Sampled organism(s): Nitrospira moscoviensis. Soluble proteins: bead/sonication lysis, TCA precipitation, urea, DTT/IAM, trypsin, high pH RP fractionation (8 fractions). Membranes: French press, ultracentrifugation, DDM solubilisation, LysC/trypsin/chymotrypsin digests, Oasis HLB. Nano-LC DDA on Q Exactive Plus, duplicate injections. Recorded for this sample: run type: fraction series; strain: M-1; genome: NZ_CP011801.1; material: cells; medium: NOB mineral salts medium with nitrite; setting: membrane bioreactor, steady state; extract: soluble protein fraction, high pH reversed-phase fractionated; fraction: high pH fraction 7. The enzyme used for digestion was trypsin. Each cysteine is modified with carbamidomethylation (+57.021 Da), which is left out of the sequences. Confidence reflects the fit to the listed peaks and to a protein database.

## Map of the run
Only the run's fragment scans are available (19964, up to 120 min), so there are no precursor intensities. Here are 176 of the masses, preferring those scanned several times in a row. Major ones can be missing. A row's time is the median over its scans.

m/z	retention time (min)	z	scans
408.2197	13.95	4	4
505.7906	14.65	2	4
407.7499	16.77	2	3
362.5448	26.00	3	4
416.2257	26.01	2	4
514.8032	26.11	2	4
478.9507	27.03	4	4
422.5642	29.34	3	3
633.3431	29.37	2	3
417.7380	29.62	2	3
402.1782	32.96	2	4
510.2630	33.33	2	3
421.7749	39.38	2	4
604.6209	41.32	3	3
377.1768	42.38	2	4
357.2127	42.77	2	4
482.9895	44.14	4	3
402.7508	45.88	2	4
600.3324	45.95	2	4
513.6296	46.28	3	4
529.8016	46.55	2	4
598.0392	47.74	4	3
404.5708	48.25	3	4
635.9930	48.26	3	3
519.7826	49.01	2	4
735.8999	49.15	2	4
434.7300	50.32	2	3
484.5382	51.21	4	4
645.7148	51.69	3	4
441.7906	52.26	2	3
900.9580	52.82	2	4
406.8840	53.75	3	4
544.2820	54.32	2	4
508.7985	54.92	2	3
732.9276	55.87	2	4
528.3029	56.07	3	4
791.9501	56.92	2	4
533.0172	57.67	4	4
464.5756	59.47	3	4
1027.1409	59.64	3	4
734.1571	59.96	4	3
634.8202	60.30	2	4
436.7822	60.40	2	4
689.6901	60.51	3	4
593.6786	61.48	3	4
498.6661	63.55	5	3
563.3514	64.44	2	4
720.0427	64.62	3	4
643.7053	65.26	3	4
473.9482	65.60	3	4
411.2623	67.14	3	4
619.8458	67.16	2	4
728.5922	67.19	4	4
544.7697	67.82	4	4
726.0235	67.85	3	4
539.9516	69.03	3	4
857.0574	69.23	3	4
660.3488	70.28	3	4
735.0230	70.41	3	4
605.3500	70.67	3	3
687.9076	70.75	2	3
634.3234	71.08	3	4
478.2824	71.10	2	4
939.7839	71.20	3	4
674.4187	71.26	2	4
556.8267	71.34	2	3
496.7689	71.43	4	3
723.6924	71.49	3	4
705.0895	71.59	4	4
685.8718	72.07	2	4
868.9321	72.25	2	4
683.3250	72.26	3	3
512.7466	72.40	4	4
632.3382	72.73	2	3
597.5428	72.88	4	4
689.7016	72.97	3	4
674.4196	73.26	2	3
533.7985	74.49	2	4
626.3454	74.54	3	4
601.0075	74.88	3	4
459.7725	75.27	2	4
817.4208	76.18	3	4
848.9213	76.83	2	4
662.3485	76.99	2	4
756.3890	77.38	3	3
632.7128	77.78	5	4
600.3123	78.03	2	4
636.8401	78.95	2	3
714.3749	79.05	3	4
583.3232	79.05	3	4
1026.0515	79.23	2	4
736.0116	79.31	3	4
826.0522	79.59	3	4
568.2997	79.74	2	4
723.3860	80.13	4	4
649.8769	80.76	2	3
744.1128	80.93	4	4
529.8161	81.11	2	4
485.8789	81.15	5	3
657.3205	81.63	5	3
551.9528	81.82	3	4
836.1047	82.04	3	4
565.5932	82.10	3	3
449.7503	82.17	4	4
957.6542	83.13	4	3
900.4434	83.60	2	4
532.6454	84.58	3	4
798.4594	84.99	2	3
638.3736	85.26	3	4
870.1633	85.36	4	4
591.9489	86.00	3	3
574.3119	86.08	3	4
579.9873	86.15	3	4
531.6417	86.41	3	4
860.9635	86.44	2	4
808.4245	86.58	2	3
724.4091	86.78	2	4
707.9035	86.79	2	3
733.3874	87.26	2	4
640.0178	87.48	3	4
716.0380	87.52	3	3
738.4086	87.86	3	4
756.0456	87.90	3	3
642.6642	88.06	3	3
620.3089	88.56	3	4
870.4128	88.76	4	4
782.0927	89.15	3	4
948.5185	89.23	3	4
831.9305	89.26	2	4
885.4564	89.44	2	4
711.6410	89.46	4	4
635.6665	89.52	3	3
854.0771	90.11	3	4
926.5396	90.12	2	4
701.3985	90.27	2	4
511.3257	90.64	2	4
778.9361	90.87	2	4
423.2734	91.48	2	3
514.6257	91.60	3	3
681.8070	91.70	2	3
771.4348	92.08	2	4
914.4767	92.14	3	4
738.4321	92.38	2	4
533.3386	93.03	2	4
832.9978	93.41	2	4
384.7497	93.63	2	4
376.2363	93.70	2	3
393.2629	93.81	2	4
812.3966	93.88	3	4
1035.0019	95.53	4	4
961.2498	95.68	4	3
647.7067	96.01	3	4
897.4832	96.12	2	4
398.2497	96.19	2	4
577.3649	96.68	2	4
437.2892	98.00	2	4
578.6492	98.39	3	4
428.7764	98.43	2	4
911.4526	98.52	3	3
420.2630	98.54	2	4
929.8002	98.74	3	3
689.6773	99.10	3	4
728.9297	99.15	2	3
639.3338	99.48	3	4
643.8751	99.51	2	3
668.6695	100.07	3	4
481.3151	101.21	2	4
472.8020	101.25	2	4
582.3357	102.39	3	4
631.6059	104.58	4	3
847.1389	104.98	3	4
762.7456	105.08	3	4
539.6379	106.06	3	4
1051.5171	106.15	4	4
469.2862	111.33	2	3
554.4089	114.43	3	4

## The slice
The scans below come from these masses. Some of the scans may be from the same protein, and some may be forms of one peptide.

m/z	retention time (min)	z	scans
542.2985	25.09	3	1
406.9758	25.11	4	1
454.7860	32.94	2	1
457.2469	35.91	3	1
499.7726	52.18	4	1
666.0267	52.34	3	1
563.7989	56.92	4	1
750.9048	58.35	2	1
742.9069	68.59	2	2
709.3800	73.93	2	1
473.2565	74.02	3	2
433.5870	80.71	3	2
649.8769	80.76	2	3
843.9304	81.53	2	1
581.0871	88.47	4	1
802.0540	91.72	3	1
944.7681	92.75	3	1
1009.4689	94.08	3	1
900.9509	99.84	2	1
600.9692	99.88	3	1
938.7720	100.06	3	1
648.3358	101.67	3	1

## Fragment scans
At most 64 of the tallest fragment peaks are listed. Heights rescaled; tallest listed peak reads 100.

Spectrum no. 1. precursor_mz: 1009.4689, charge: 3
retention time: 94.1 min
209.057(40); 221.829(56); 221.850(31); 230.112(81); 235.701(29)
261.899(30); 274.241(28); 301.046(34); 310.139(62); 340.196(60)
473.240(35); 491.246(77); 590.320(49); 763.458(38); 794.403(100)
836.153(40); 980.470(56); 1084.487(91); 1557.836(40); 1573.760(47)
Call: unidentified

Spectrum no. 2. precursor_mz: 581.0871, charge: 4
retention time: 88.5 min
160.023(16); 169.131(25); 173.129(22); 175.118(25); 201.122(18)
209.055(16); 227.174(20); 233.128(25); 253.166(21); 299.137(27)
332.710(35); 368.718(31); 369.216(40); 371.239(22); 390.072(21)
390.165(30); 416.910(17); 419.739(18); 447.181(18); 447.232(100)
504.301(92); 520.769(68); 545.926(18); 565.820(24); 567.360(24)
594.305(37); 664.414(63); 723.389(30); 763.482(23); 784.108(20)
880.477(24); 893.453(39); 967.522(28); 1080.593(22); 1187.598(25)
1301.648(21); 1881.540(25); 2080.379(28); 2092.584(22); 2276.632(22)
Call: LSGPLLDRLDIHLDVPPVPVR
Estimated confidence: 90%
Source protein: AAA+ ATPase domain-containing protein (NITMOv2_2237, A0A0K2GCH9)
Annotation: [(175.118, "y1+"), (371.239, "y3+"), (567.360, "y5+"), (664.414, "y6+"), (332.710, "y6++"), (763.482, "y7+"), (201.122, "b2+"), (1080.593, "b10+"), (173.129, "a2+")]

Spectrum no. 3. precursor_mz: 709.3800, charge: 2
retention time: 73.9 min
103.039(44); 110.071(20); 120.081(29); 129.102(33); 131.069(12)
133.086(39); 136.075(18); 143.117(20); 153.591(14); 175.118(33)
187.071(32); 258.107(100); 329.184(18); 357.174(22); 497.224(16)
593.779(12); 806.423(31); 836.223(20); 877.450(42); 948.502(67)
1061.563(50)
Call: ADAVLAASIFHFR
Estimated confidence: 99%
Source protein: Imidazole glycerol phosphate synthase subunit HisF (hisF, A0A0K2G8I8)
Annotation: [(175.118, "y1+"), (806.423, "y6+"), (948.502, "y8+"), (187.071, "b2+"), (258.107, "b3+"), (357.174, "b4+"), (110.071, "Imm-H"), (120.081, "Imm-F")]

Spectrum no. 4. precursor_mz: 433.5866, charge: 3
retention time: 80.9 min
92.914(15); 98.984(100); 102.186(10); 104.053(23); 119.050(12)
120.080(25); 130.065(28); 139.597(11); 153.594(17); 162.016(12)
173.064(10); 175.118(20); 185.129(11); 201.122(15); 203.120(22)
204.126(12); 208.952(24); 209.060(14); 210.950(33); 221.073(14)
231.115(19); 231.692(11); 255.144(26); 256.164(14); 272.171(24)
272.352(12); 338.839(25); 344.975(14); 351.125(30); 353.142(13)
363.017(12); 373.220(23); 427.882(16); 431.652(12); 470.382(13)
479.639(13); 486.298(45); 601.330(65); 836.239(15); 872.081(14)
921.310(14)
Call: MVLAAIVDITPR
Estimated confidence: 99%
Source protein: histidine kinase (NITMOv2_0173, A0A0K2G6N9)
Annotation: [(175.118, "y1+"), (272.171, "y2+"), (373.220, "y3+"), (486.298, "y4+"), (601.330, "y5+"), (231.115, "b2+"), (255.144, "y2-NH3+"), (203.120, "a2+"), (256.164, "int. LAA"), (104.053, "Imm-M")]

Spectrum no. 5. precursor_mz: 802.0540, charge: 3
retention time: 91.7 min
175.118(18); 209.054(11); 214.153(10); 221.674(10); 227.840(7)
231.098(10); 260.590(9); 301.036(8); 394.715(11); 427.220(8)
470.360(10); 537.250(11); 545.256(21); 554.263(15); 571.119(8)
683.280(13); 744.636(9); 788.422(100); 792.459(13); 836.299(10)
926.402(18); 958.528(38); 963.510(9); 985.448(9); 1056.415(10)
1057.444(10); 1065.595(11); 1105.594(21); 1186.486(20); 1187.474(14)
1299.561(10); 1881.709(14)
Call: GEDIHMATAMEIFGLPSSQITR
Estimated confidence: 90%
Source protein: DNA polymerase I (polA, A0A0K2GIU7)
Annotation: [(175.118, "y1+"), (788.422, "y7+"), (394.715, "y7++"), (958.528, "y9+"), (1105.594, "y10+"), (683.280, "b6+"), (926.402, "b9+"), (1057.444, "b10+"), (1186.486, "b11+"), (1299.561, "b12+")]

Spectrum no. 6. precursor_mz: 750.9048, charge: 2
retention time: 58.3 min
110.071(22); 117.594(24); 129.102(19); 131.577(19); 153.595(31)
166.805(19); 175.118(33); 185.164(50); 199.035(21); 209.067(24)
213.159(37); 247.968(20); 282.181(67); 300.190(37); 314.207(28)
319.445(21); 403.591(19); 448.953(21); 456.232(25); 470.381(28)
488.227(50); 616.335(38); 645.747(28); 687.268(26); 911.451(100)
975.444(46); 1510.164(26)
Call: IVSLLPM[Oxidation]DSGPVTR
Estimated confidence: 90%
Source protein: Putative Universal stress protein (NITMOv2_3831, A0A0K2GGY3)
Annotation: [(175.118, "y1+"), (616.335, "y6+"), (975.444, "y9+"), (488.227, "y9++"), (213.159, "b2+"), (300.190, "b3+"), (911.451, "y9-CH4SO+"), (456.232, "y9-CH4SO++"), (282.181, "b3-H2O+"), (185.164, "a2+"), (314.207, "int. SLL")]

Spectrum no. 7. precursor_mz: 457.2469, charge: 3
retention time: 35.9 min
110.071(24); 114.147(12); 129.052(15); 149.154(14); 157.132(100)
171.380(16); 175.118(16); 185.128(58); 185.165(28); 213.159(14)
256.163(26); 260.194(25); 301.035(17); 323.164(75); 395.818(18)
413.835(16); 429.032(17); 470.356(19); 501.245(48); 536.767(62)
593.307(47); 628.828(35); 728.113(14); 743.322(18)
Call: LALALQDGRPCR
Estimated confidence: 99%
Source protein: histidine kinase (NITMOv2_0173, A0A0K2G6N9)
Annotation: [(175.118, "y1+"), (323.164, "y5++"), (501.245, "y8++"), (536.767, "y9++"), (593.307, "y10++"), (628.828, "y11++"), (185.128, "b2+"), (743.322, "y6-NH3+"), (157.132, "a2+"), (256.163, "int. ALA")]

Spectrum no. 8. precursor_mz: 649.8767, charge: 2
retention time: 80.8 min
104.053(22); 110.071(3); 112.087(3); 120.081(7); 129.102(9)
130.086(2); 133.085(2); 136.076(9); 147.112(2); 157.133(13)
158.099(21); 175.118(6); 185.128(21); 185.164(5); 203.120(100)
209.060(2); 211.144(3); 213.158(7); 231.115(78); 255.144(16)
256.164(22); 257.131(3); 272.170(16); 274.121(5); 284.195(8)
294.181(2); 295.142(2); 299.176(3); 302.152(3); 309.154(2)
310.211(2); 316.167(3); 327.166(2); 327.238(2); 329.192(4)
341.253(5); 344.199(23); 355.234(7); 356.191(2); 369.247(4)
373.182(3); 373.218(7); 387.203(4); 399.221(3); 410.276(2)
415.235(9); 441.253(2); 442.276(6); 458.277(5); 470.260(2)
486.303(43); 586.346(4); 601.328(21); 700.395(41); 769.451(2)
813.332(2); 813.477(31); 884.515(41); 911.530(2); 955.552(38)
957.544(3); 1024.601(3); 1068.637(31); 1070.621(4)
The same neutral mass as scan 4, at another charge and at about the same time. The peaks in common include scan 4's b2+, y1+, y2+, y3+, y4+ and y5+.
Call: MVLAAIVDITPR
Estimated confidence: 99%
Source protein: histidine kinase (NITMOv2_0173, A0A0K2G6N9)
Annotation: [(175.118, "y1+"), (272.170, "y2+"), (373.218, "y3+"), (486.303, "y4+"), (601.328, "y5+"), (700.395, "y6+"), (813.477, "y7+"), (884.515, "y8+"), (955.552, "y9+"), (1068.637, "y10+"), (231.115, "b2+"), (344.199, "b3+"), (415.235, "b4+"), (255.144, "y2-NH3+"), (356.191, "y3-NH3+"), (203.120, "a2+"), (157.133, "int. LA-CO"), (185.128, "int. LA"), (185.164, "int. VL-CO"), (213.158, "int. VL"), (256.164, "int. LAA"), (284.195, "int. VLA"), (355.234, "int. VLAA"), (369.247, "int. LAAI"), (399.221, "int. AIVD"), (104.053, "Imm-M"), (112.087, "Imm-R-NH3")]

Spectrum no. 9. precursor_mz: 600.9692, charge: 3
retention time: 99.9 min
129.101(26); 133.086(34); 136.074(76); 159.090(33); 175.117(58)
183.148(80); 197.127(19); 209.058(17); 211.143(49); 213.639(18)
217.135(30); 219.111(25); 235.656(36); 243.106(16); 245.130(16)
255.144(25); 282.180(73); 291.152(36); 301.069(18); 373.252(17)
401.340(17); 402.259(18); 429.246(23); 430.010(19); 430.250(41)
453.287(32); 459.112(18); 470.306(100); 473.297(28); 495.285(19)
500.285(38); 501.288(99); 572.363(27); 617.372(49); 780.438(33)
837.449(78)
Call: FGGEMLESLGYFPVVR
Estimated confidence: 90%
Source protein: histidine kinase (NITMOv2_0173, A0A0K2G6N9)
Annotation: [(175.117, "y1+"), (373.252, "y3+"), (470.306, "y4+"), (235.656, "y4++"), (617.372, "y5+"), (780.438, "y6+"), (837.449, "y7+"), (136.074, "Imm-Y")]

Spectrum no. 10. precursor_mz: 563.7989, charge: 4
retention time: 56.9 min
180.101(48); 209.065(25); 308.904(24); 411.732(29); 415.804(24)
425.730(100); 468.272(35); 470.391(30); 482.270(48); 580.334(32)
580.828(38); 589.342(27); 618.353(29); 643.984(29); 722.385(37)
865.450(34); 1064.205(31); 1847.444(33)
Call: SRELVHQLLTFSQQSDHVK
Estimated confidence: 60%
Other candidates: another sequence or form (prob. 40%)
Source protein: histidine kinase (NITMOv2_0173, A0A0K2G6N9), if the peptide is right
Annotation: [(722.385, "b6+"), (425.730, "b7++"), (482.270, "b8++"), (589.342, "b10++"), (580.334, "b10-H2O++"), (580.828, "b10-NH3++")]

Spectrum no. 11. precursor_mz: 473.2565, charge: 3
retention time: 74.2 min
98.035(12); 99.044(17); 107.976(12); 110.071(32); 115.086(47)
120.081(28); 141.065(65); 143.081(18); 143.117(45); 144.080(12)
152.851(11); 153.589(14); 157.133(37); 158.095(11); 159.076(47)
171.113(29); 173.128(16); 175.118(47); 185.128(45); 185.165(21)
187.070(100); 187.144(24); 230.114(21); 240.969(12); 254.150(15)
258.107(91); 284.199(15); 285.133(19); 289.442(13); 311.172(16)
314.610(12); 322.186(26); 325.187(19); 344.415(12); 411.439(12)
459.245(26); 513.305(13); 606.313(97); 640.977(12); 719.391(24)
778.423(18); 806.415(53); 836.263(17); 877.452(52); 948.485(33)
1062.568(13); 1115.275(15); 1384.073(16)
Same neutral mass as scan 3, in a different charge state and at about the same time. Recurring here: scan 3's b2+, b3+ and y1+.
Call: ADAVLAASIFHFR
Estimated confidence: 99%
Source protein: Imidazole glycerol phosphate synthase subunit HisF (hisF, A0A0K2G8I8)
Annotation: [(175.118, "y1+"), (322.186, "y2+"), (459.245, "y3+"), (606.313, "y4+"), (719.391, "y5+"), (187.070, "b2+"), (258.107, "b3+"), (159.076, "a2+"), (230.114, "a3+"), (115.086, "int. AA-CO"), (143.081, "int. AA"), (143.117, "int. AV-CO"), (157.133, "int. LA-CO"), (171.113, "int. AV"), (185.128, "int. LA"), (285.133, "int. FH"), (110.071, "Imm-H"), (120.081, "Imm-F")]

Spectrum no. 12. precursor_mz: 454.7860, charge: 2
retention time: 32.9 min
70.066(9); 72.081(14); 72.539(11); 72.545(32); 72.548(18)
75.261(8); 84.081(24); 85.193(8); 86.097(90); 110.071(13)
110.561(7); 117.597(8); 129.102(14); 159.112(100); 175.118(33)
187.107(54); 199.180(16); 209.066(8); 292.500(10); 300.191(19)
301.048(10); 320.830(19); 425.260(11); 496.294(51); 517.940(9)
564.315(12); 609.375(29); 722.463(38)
Call: SVLLALHR
Estimated confidence: 99%
Source protein: DNA polymerase I (polA, A0A0K2GIU7)
Annotation: [(175.118, "y1+"), (425.260, "y3+"), (496.294, "y4+"), (609.375, "y5+"), (722.463, "y6+"), (187.107, "b2+"), (300.191, "b3+"), (159.112, "a2+"), (72.081, "Imm-V"), (86.097, "Imm-L/I"), (110.071, "Imm-H")]

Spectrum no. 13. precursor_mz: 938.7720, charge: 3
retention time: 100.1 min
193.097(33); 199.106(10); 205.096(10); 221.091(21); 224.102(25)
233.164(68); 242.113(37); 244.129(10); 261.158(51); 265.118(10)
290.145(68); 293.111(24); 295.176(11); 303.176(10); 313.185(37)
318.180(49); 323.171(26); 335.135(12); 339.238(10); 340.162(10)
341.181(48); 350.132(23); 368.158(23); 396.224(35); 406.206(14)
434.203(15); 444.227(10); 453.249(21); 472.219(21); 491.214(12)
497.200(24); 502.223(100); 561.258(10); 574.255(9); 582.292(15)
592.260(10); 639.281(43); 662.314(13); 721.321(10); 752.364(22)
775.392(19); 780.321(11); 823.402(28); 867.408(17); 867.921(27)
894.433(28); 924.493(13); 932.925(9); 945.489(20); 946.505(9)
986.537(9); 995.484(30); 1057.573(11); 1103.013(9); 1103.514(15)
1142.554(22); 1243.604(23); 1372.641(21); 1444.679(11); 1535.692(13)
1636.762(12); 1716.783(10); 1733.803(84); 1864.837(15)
Call: IFGYEPGSVMPTYETFTAALHPDDR
Estimated confidence: 99%
Source protein: histidine kinase (NITMOv2_0173, A0A0K2G6N9)
Annotation: [(290.145, "y2+"), (502.223, "y4+"), (639.281, "y5+"), (752.364, "y6+"), (823.402, "y7+"), (894.433, "y8+"), (995.484, "y9+"), (1142.554, "y10+"), (1243.604, "y11+"), (1372.641, "y12+"), (1535.692, "y13+"), (1636.762, "y14+"), (1733.803, "y15+"), (867.408, "y15++"), (1864.837, "y16+"), (932.925, "y16++"), (1103.013, "y20++"), (261.158, "b2+"), (318.180, "b3+"), (1716.783, "y15-NH3+"), (233.164, "a2+"), (193.097, "int. GY-CO"), (199.106, "int. PT"), (205.096, "int. FG"), (221.091, "int. GY"), (224.102, "int. PGS-H2O"), (242.113, "int. PGS"), (244.129, "int. GSV"), (265.118, "int. TY"), (293.111, "int. YE"), (341.181, "int. PGSV"), (350.132, "int. GYE"), (368.158, "int. FGY"), (472.219, "int. PGSVM"), (491.214, "int. PTYE"), (497.200, "int. FGYE"), (592.260, "int. PTYET"), (1103.514, "y20++ 13C")]
Likely co-fragmented peptide: KPIPGQNDLFETVTHGLPGSAM[Oxidation]PSWEGILTEEQR (4+), giving y2+ 303.176, b3+ 339.238, y4+ 561.258, y6+ 775.392, y8+ 945.489

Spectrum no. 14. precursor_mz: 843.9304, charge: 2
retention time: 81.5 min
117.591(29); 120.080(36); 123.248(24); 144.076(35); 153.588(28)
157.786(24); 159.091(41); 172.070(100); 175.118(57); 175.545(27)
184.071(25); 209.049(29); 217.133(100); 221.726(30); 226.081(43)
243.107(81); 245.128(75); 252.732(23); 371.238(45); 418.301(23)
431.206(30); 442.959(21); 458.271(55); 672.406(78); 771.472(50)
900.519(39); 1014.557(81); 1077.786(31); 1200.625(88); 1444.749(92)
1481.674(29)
Call: NGAPFWNEVTLSPVR
Estimated confidence: 99%
Source protein: histidine kinase (NITMOv2_0173, A0A0K2G6N9)
Annotation: [(175.118, "y1+"), (371.238, "y3+"), (458.271, "y4+"), (672.406, "y6+"), (771.472, "y7+"), (900.519, "y8+"), (1014.557, "y9+"), (1200.625, "y10+"), (1444.749, "y12+"), (172.070, "b2+"), (243.107, "b3+"), (226.081, "b3-NH3+"), (144.076, "a2+"), (217.133, "int. PF-CO"), (245.128, "int. PF"), (431.206, "int. PFW"), (120.080, "Imm-F"), (159.091, "Imm-W")]

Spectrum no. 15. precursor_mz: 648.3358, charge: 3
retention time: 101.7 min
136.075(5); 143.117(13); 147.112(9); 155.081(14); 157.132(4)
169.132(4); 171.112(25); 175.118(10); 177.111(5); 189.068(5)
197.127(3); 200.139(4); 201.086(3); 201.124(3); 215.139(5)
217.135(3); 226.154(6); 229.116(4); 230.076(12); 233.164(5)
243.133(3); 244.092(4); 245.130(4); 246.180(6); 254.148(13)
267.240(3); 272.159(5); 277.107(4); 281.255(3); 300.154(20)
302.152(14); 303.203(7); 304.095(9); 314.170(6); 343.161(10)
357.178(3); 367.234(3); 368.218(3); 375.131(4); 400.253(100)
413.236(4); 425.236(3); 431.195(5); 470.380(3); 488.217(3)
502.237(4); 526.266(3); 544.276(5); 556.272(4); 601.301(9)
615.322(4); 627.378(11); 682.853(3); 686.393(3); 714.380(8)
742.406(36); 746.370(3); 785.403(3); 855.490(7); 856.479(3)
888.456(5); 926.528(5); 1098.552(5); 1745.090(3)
Call: VAEIMGLMGDAIDNIPGVK
Estimated confidence: 99%
Source protein: DNA polymerase I (polA, A0A0K2GIU7)
Annotation: [(147.112, "y1+"), (246.180, "y2+"), (303.203, "y3+"), (400.253, "y4+"), (627.378, "y6+"), (742.406, "y7+"), (855.490, "y8+"), (926.528, "y9+"), (171.112, "b2+"), (300.154, "b3+"), (413.236, "b4+"), (544.276, "b5+"), (601.301, "b6+"), (714.380, "b7+"), (526.266, "b5-H2O+"), (143.117, "a2+"), (272.159, "a3+"), (155.081, "int. PG"), (189.068, "int. MG"), (201.086, "int. AE"), (201.124, "int. ID-CO"), (215.139, "int. EI-CO"), (217.135, "int. IM-CO"), (229.116, "int. ID"), (230.076, "int. DN"), (243.133, "int. EI"), (244.092, "int. GDA"), (245.130, "int. IM"), (254.148, "int. PGV"), (302.152, "int. IMG"), (304.095, "int. MGD"), (314.170, "int. AEI"), (343.161, "int. IDN"), (367.234, "int. IPGV"), (375.131, "int. MGDA"), (431.195, "int. EIMG")]

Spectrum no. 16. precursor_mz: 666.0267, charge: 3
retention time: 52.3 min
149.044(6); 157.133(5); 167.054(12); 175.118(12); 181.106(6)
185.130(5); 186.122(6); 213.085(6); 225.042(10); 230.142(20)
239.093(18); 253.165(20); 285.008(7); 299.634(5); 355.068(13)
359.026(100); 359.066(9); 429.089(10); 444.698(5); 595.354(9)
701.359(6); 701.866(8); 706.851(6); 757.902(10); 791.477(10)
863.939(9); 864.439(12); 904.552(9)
Call: LRPDLPVILCTGSDQRR
Estimated confidence: 90%
Source protein: histidine kinase (NITMOv2_0173, A0A0K2G6N9)
Annotation: [(175.118, "y1+"), (230.142, "y3++"), (701.359, "y12++"), (757.902, "y13++"), (863.939, "y15++"), (595.354, "b5+"), (791.477, "b7+"), (904.552, "b8+"), (253.165, "b2-NH3+"), (701.866, "y12++ 13C"), (864.439, "y15++ 13C")]

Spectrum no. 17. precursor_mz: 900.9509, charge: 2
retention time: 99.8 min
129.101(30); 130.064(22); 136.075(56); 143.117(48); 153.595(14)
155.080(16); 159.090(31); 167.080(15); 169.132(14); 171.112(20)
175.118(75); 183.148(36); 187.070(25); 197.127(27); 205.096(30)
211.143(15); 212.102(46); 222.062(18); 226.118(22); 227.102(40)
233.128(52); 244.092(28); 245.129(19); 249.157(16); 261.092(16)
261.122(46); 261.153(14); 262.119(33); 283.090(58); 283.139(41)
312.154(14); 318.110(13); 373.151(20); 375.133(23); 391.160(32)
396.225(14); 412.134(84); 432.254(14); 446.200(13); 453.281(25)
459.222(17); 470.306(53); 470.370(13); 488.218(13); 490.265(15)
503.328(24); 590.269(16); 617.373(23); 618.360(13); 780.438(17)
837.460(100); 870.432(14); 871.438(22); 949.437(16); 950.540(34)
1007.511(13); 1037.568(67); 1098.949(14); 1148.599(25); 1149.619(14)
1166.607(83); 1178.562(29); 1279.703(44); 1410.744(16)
Same neutral mass as scan 9, at another charge and at about the same time. The peaks in common include scan 9's y1+, y4+, y5+, y6+ and y7+.
Call: FGGEMLESLGYFPVVR
Estimated confidence: 99%
Source protein: histidine kinase (NITMOv2_0173, A0A0K2G6N9)
Annotation: [(175.118, "y1+"), (470.306, "y4+"), (617.373, "y5+"), (780.438, "y6+"), (837.460, "y7+"), (950.540, "y8+"), (1037.568, "y9+"), (1166.607, "y10+"), (1279.703, "y11+"), (1410.744, "y12+"), (205.096, "b2+"), (262.119, "b3+"), (391.160, "b4+"), (453.281, "y4-NH3+"), (1148.599, "y10-H2O+"), (373.151, "b4-H2O+"), (244.092, "int. GGE"), (318.110, "int. GEM"), (375.133, "int. GGEM"), (136.075, "Imm-Y")]

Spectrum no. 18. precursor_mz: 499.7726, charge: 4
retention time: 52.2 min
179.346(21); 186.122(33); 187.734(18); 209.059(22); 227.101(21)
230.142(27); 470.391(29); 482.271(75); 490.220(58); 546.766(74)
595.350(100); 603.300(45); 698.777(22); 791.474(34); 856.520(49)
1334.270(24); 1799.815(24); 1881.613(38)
The same neutral mass as scan 16, at another charge and at about the same time. The peaks in common include scan 16's b5+, b7+ and y3++.
Call: LRPDLPVILCTGSDQRR
Estimated confidence: 90%
Source protein: histidine kinase (NITMOv2_0173, A0A0K2G6N9)
Annotation: [(230.142, "y3++"), (490.220, "y8++"), (546.766, "y9++"), (603.300, "y10++"), (482.271, "b4+"), (595.350, "b5+"), (791.474, "b7+")]

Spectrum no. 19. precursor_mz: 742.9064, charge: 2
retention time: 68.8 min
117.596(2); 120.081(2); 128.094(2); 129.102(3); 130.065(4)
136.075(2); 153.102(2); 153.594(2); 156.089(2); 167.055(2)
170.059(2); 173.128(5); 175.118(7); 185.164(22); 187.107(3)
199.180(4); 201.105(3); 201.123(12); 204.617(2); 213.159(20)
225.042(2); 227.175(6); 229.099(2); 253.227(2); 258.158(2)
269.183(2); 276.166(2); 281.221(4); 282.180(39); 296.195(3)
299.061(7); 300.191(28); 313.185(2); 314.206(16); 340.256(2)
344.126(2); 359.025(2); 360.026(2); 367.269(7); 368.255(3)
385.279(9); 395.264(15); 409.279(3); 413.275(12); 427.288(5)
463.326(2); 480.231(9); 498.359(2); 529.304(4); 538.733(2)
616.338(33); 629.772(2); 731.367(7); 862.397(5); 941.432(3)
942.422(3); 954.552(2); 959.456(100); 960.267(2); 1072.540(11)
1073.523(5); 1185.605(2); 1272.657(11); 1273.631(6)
Relative to scan 6, the neutral mass is about 16.00 Da lighter. The peaks in common include that scan's b2+, b3+, y1+ and y6+. Moved by the same mass, divided by the ion's charge: that scan's y9+ to 959.456, y9++ to 480.231.
Call: IVSLLPMDSGPVTR
Estimated confidence: 99%
Source protein: Putative Universal stress protein (NITMOv2_3831, A0A0K2GGY3)
Annotation: [(175.118, "y1+"), (276.166, "y2+"), (529.304, "y5+"), (616.338, "y6+"), (731.367, "y7+"), (862.397, "y8+"), (959.456, "y9+"), (480.231, "y9++"), (1072.540, "y10+"), (1272.657, "y12+"), (213.159, "b2+"), (300.191, "b3+"), (413.275, "b4+"), (258.158, "y2-H2O+"), (942.422, "y9-NH3+"), (282.180, "b3-H2O+"), (395.264, "b4-H2O+"), (185.164, "a2+"), (385.279, "a4+"), (173.128, "int. SL-CO"), (187.107, "int. VS"), (199.180, "int. LL-CO"), (201.105, "int. PM-CO"), (201.123, "int. SL"), (227.175, "int. LL"), (229.099, "int. PM"), (296.195, "int. SLL-H2O"), (314.206, "int. SLL"), (344.126, "int. PMD")]

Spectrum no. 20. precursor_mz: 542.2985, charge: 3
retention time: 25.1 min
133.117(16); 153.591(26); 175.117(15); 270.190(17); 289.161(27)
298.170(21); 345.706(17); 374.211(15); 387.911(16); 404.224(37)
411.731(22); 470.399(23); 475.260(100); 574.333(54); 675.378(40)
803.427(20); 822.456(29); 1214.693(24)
Call: RLHTSLNQTVAATGR
Estimated confidence: 99%
Source protein: DNA polymerase I (polA, A0A0K2GIU7)
Annotation: [(175.117, "y1+"), (404.224, "y4+"), (475.260, "y5+"), (574.333, "y6+"), (675.378, "y7+"), (803.427, "y8+"), (270.190, "b2+"), (298.170, "b5++"), (822.456, "b7+"), (411.731, "b7++"), (289.161, "b5-H2O++"), (345.706, "b6-H2O++")]

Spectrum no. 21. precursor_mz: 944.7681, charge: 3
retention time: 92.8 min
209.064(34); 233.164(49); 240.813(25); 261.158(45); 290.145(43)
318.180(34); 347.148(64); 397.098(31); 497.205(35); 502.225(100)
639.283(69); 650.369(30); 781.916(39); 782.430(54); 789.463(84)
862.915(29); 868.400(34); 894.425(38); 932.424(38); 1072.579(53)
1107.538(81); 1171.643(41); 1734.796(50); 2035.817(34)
Call: IFGYEPGSVM[Oxidation]PTYETFTAALHPDDR selected as M+2
Estimated confidence: 85%
Other candidates: another sequence or form (prob. 15%)
Source protein: histidine kinase (NITMOv2_0173, A0A0K2G6N9)
Annotation: [(290.145, "y2+"), (502.225, "y4+"), (639.283, "y5+"), (261.158, "b2+"), (318.180, "b3+"), (233.164, "a2+"), (497.205, "int. FGYE")]

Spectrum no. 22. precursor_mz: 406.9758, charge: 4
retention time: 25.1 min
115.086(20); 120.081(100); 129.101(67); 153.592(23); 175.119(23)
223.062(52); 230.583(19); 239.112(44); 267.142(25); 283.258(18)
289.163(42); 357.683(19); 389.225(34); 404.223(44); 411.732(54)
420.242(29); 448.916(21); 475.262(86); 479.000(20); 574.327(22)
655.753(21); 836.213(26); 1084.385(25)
Same neutral mass as scan 20, at another charge and at about the same time. Recurring here: that scan's b7++, y1+, y4+, y5+ and y6+.
Call: RLHTSLNQTVAATGR
Estimated confidence: 90%
Source protein: DNA polymerase I (polA, A0A0K2GIU7)
Annotation: [(175.119, "y1+"), (404.223, "y4+"), (475.262, "y5+"), (574.327, "y6+"), (411.732, "b7++"), (289.163, "b5-H2O++")]

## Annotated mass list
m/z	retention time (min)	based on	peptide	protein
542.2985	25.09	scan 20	RLHTSLNQTVAATGR	polA
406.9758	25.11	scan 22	RLHTSLNQTVAATGR	polA
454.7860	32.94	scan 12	SVLLALHR	polA
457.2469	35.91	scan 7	LALALQDGRPCR	histidine kinase (A0A0K2G6N9)
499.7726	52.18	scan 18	LRPDLPVILCTGSDQRR	histidine kinase (A0A0K2G6N9)
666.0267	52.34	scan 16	LRPDLPVILCTGSDQRR	histidine kinase (A0A0K2G6N9)
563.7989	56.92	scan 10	SRELVHQLLTFSQQSDHVK (uncertain)	histidine kinase (A0A0K2G6N9), if the peptide is right
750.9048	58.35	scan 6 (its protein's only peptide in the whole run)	IVSLLPM[Oxidation]DSGPVTR	Putative Universal stress protein (A0A0K2GGY3) (rests on one peptide)
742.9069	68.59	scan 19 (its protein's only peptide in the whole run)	IVSLLPMDSGPVTR	Putative Universal stress protein (A0A0K2GGY3) (rests on one peptide)
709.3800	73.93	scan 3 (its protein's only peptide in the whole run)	ADAVLAASIFHFR	hisF (rests on one peptide)
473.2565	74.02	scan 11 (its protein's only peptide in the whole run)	ADAVLAASIFHFR	hisF (rests on one peptide)
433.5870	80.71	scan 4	MVLAAIVDITPR	histidine kinase (A0A0K2G6N9)
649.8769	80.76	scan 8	MVLAAIVDITPR	histidine kinase (A0A0K2G6N9)
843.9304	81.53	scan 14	NGAPFWNEVTLSPVR	histidine kinase (A0A0K2G6N9)
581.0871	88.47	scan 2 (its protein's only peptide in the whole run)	LSGPLLDRLDIHLDVPPVPVR	AAA+ ATPase domain-containing protein (A0A0K2GCH9) (rests on one peptide)
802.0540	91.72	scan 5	GEDIHMATAMEIFGLPSSQITR	polA
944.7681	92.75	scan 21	IFGYEPGSVM[Oxidation]PTYETFTAALHPDDR selected as M+2	histidine kinase (A0A0K2G6N9)
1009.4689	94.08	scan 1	unknown	-
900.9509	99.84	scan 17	FGGEMLESLGYFPVVR	histidine kinase (A0A0K2G6N9)
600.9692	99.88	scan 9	FGGEMLESLGYFPVVR	histidine kinase (A0A0K2G6N9)
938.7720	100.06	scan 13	IFGYEPGSVMPTYETFTAALHPDDR	histidine kinase (A0A0K2G6N9)
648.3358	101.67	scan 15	VAEIMGLMGDAIDNIPGVK	polA

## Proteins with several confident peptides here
- Scans 4, 7, 8, 9, 13, 14, 16, 17, 18 and 21: 6 peptides of histidine kinase (NITMOv2_0173, A0A0K2G6N9). These scans cover residues 94-105, 114-128, 200-224, 401-412, 822-837 and 878-894 of its 956 residues. Scan 10 may belong here too.
- Scans 5, 12, 15, 20 and 22: 4 peptides of DNA polymerase I (polA, A0A0K2GIU7). These scans cover residues 171-189, 375-382, 600-614 and 676-697 of its 878 residues.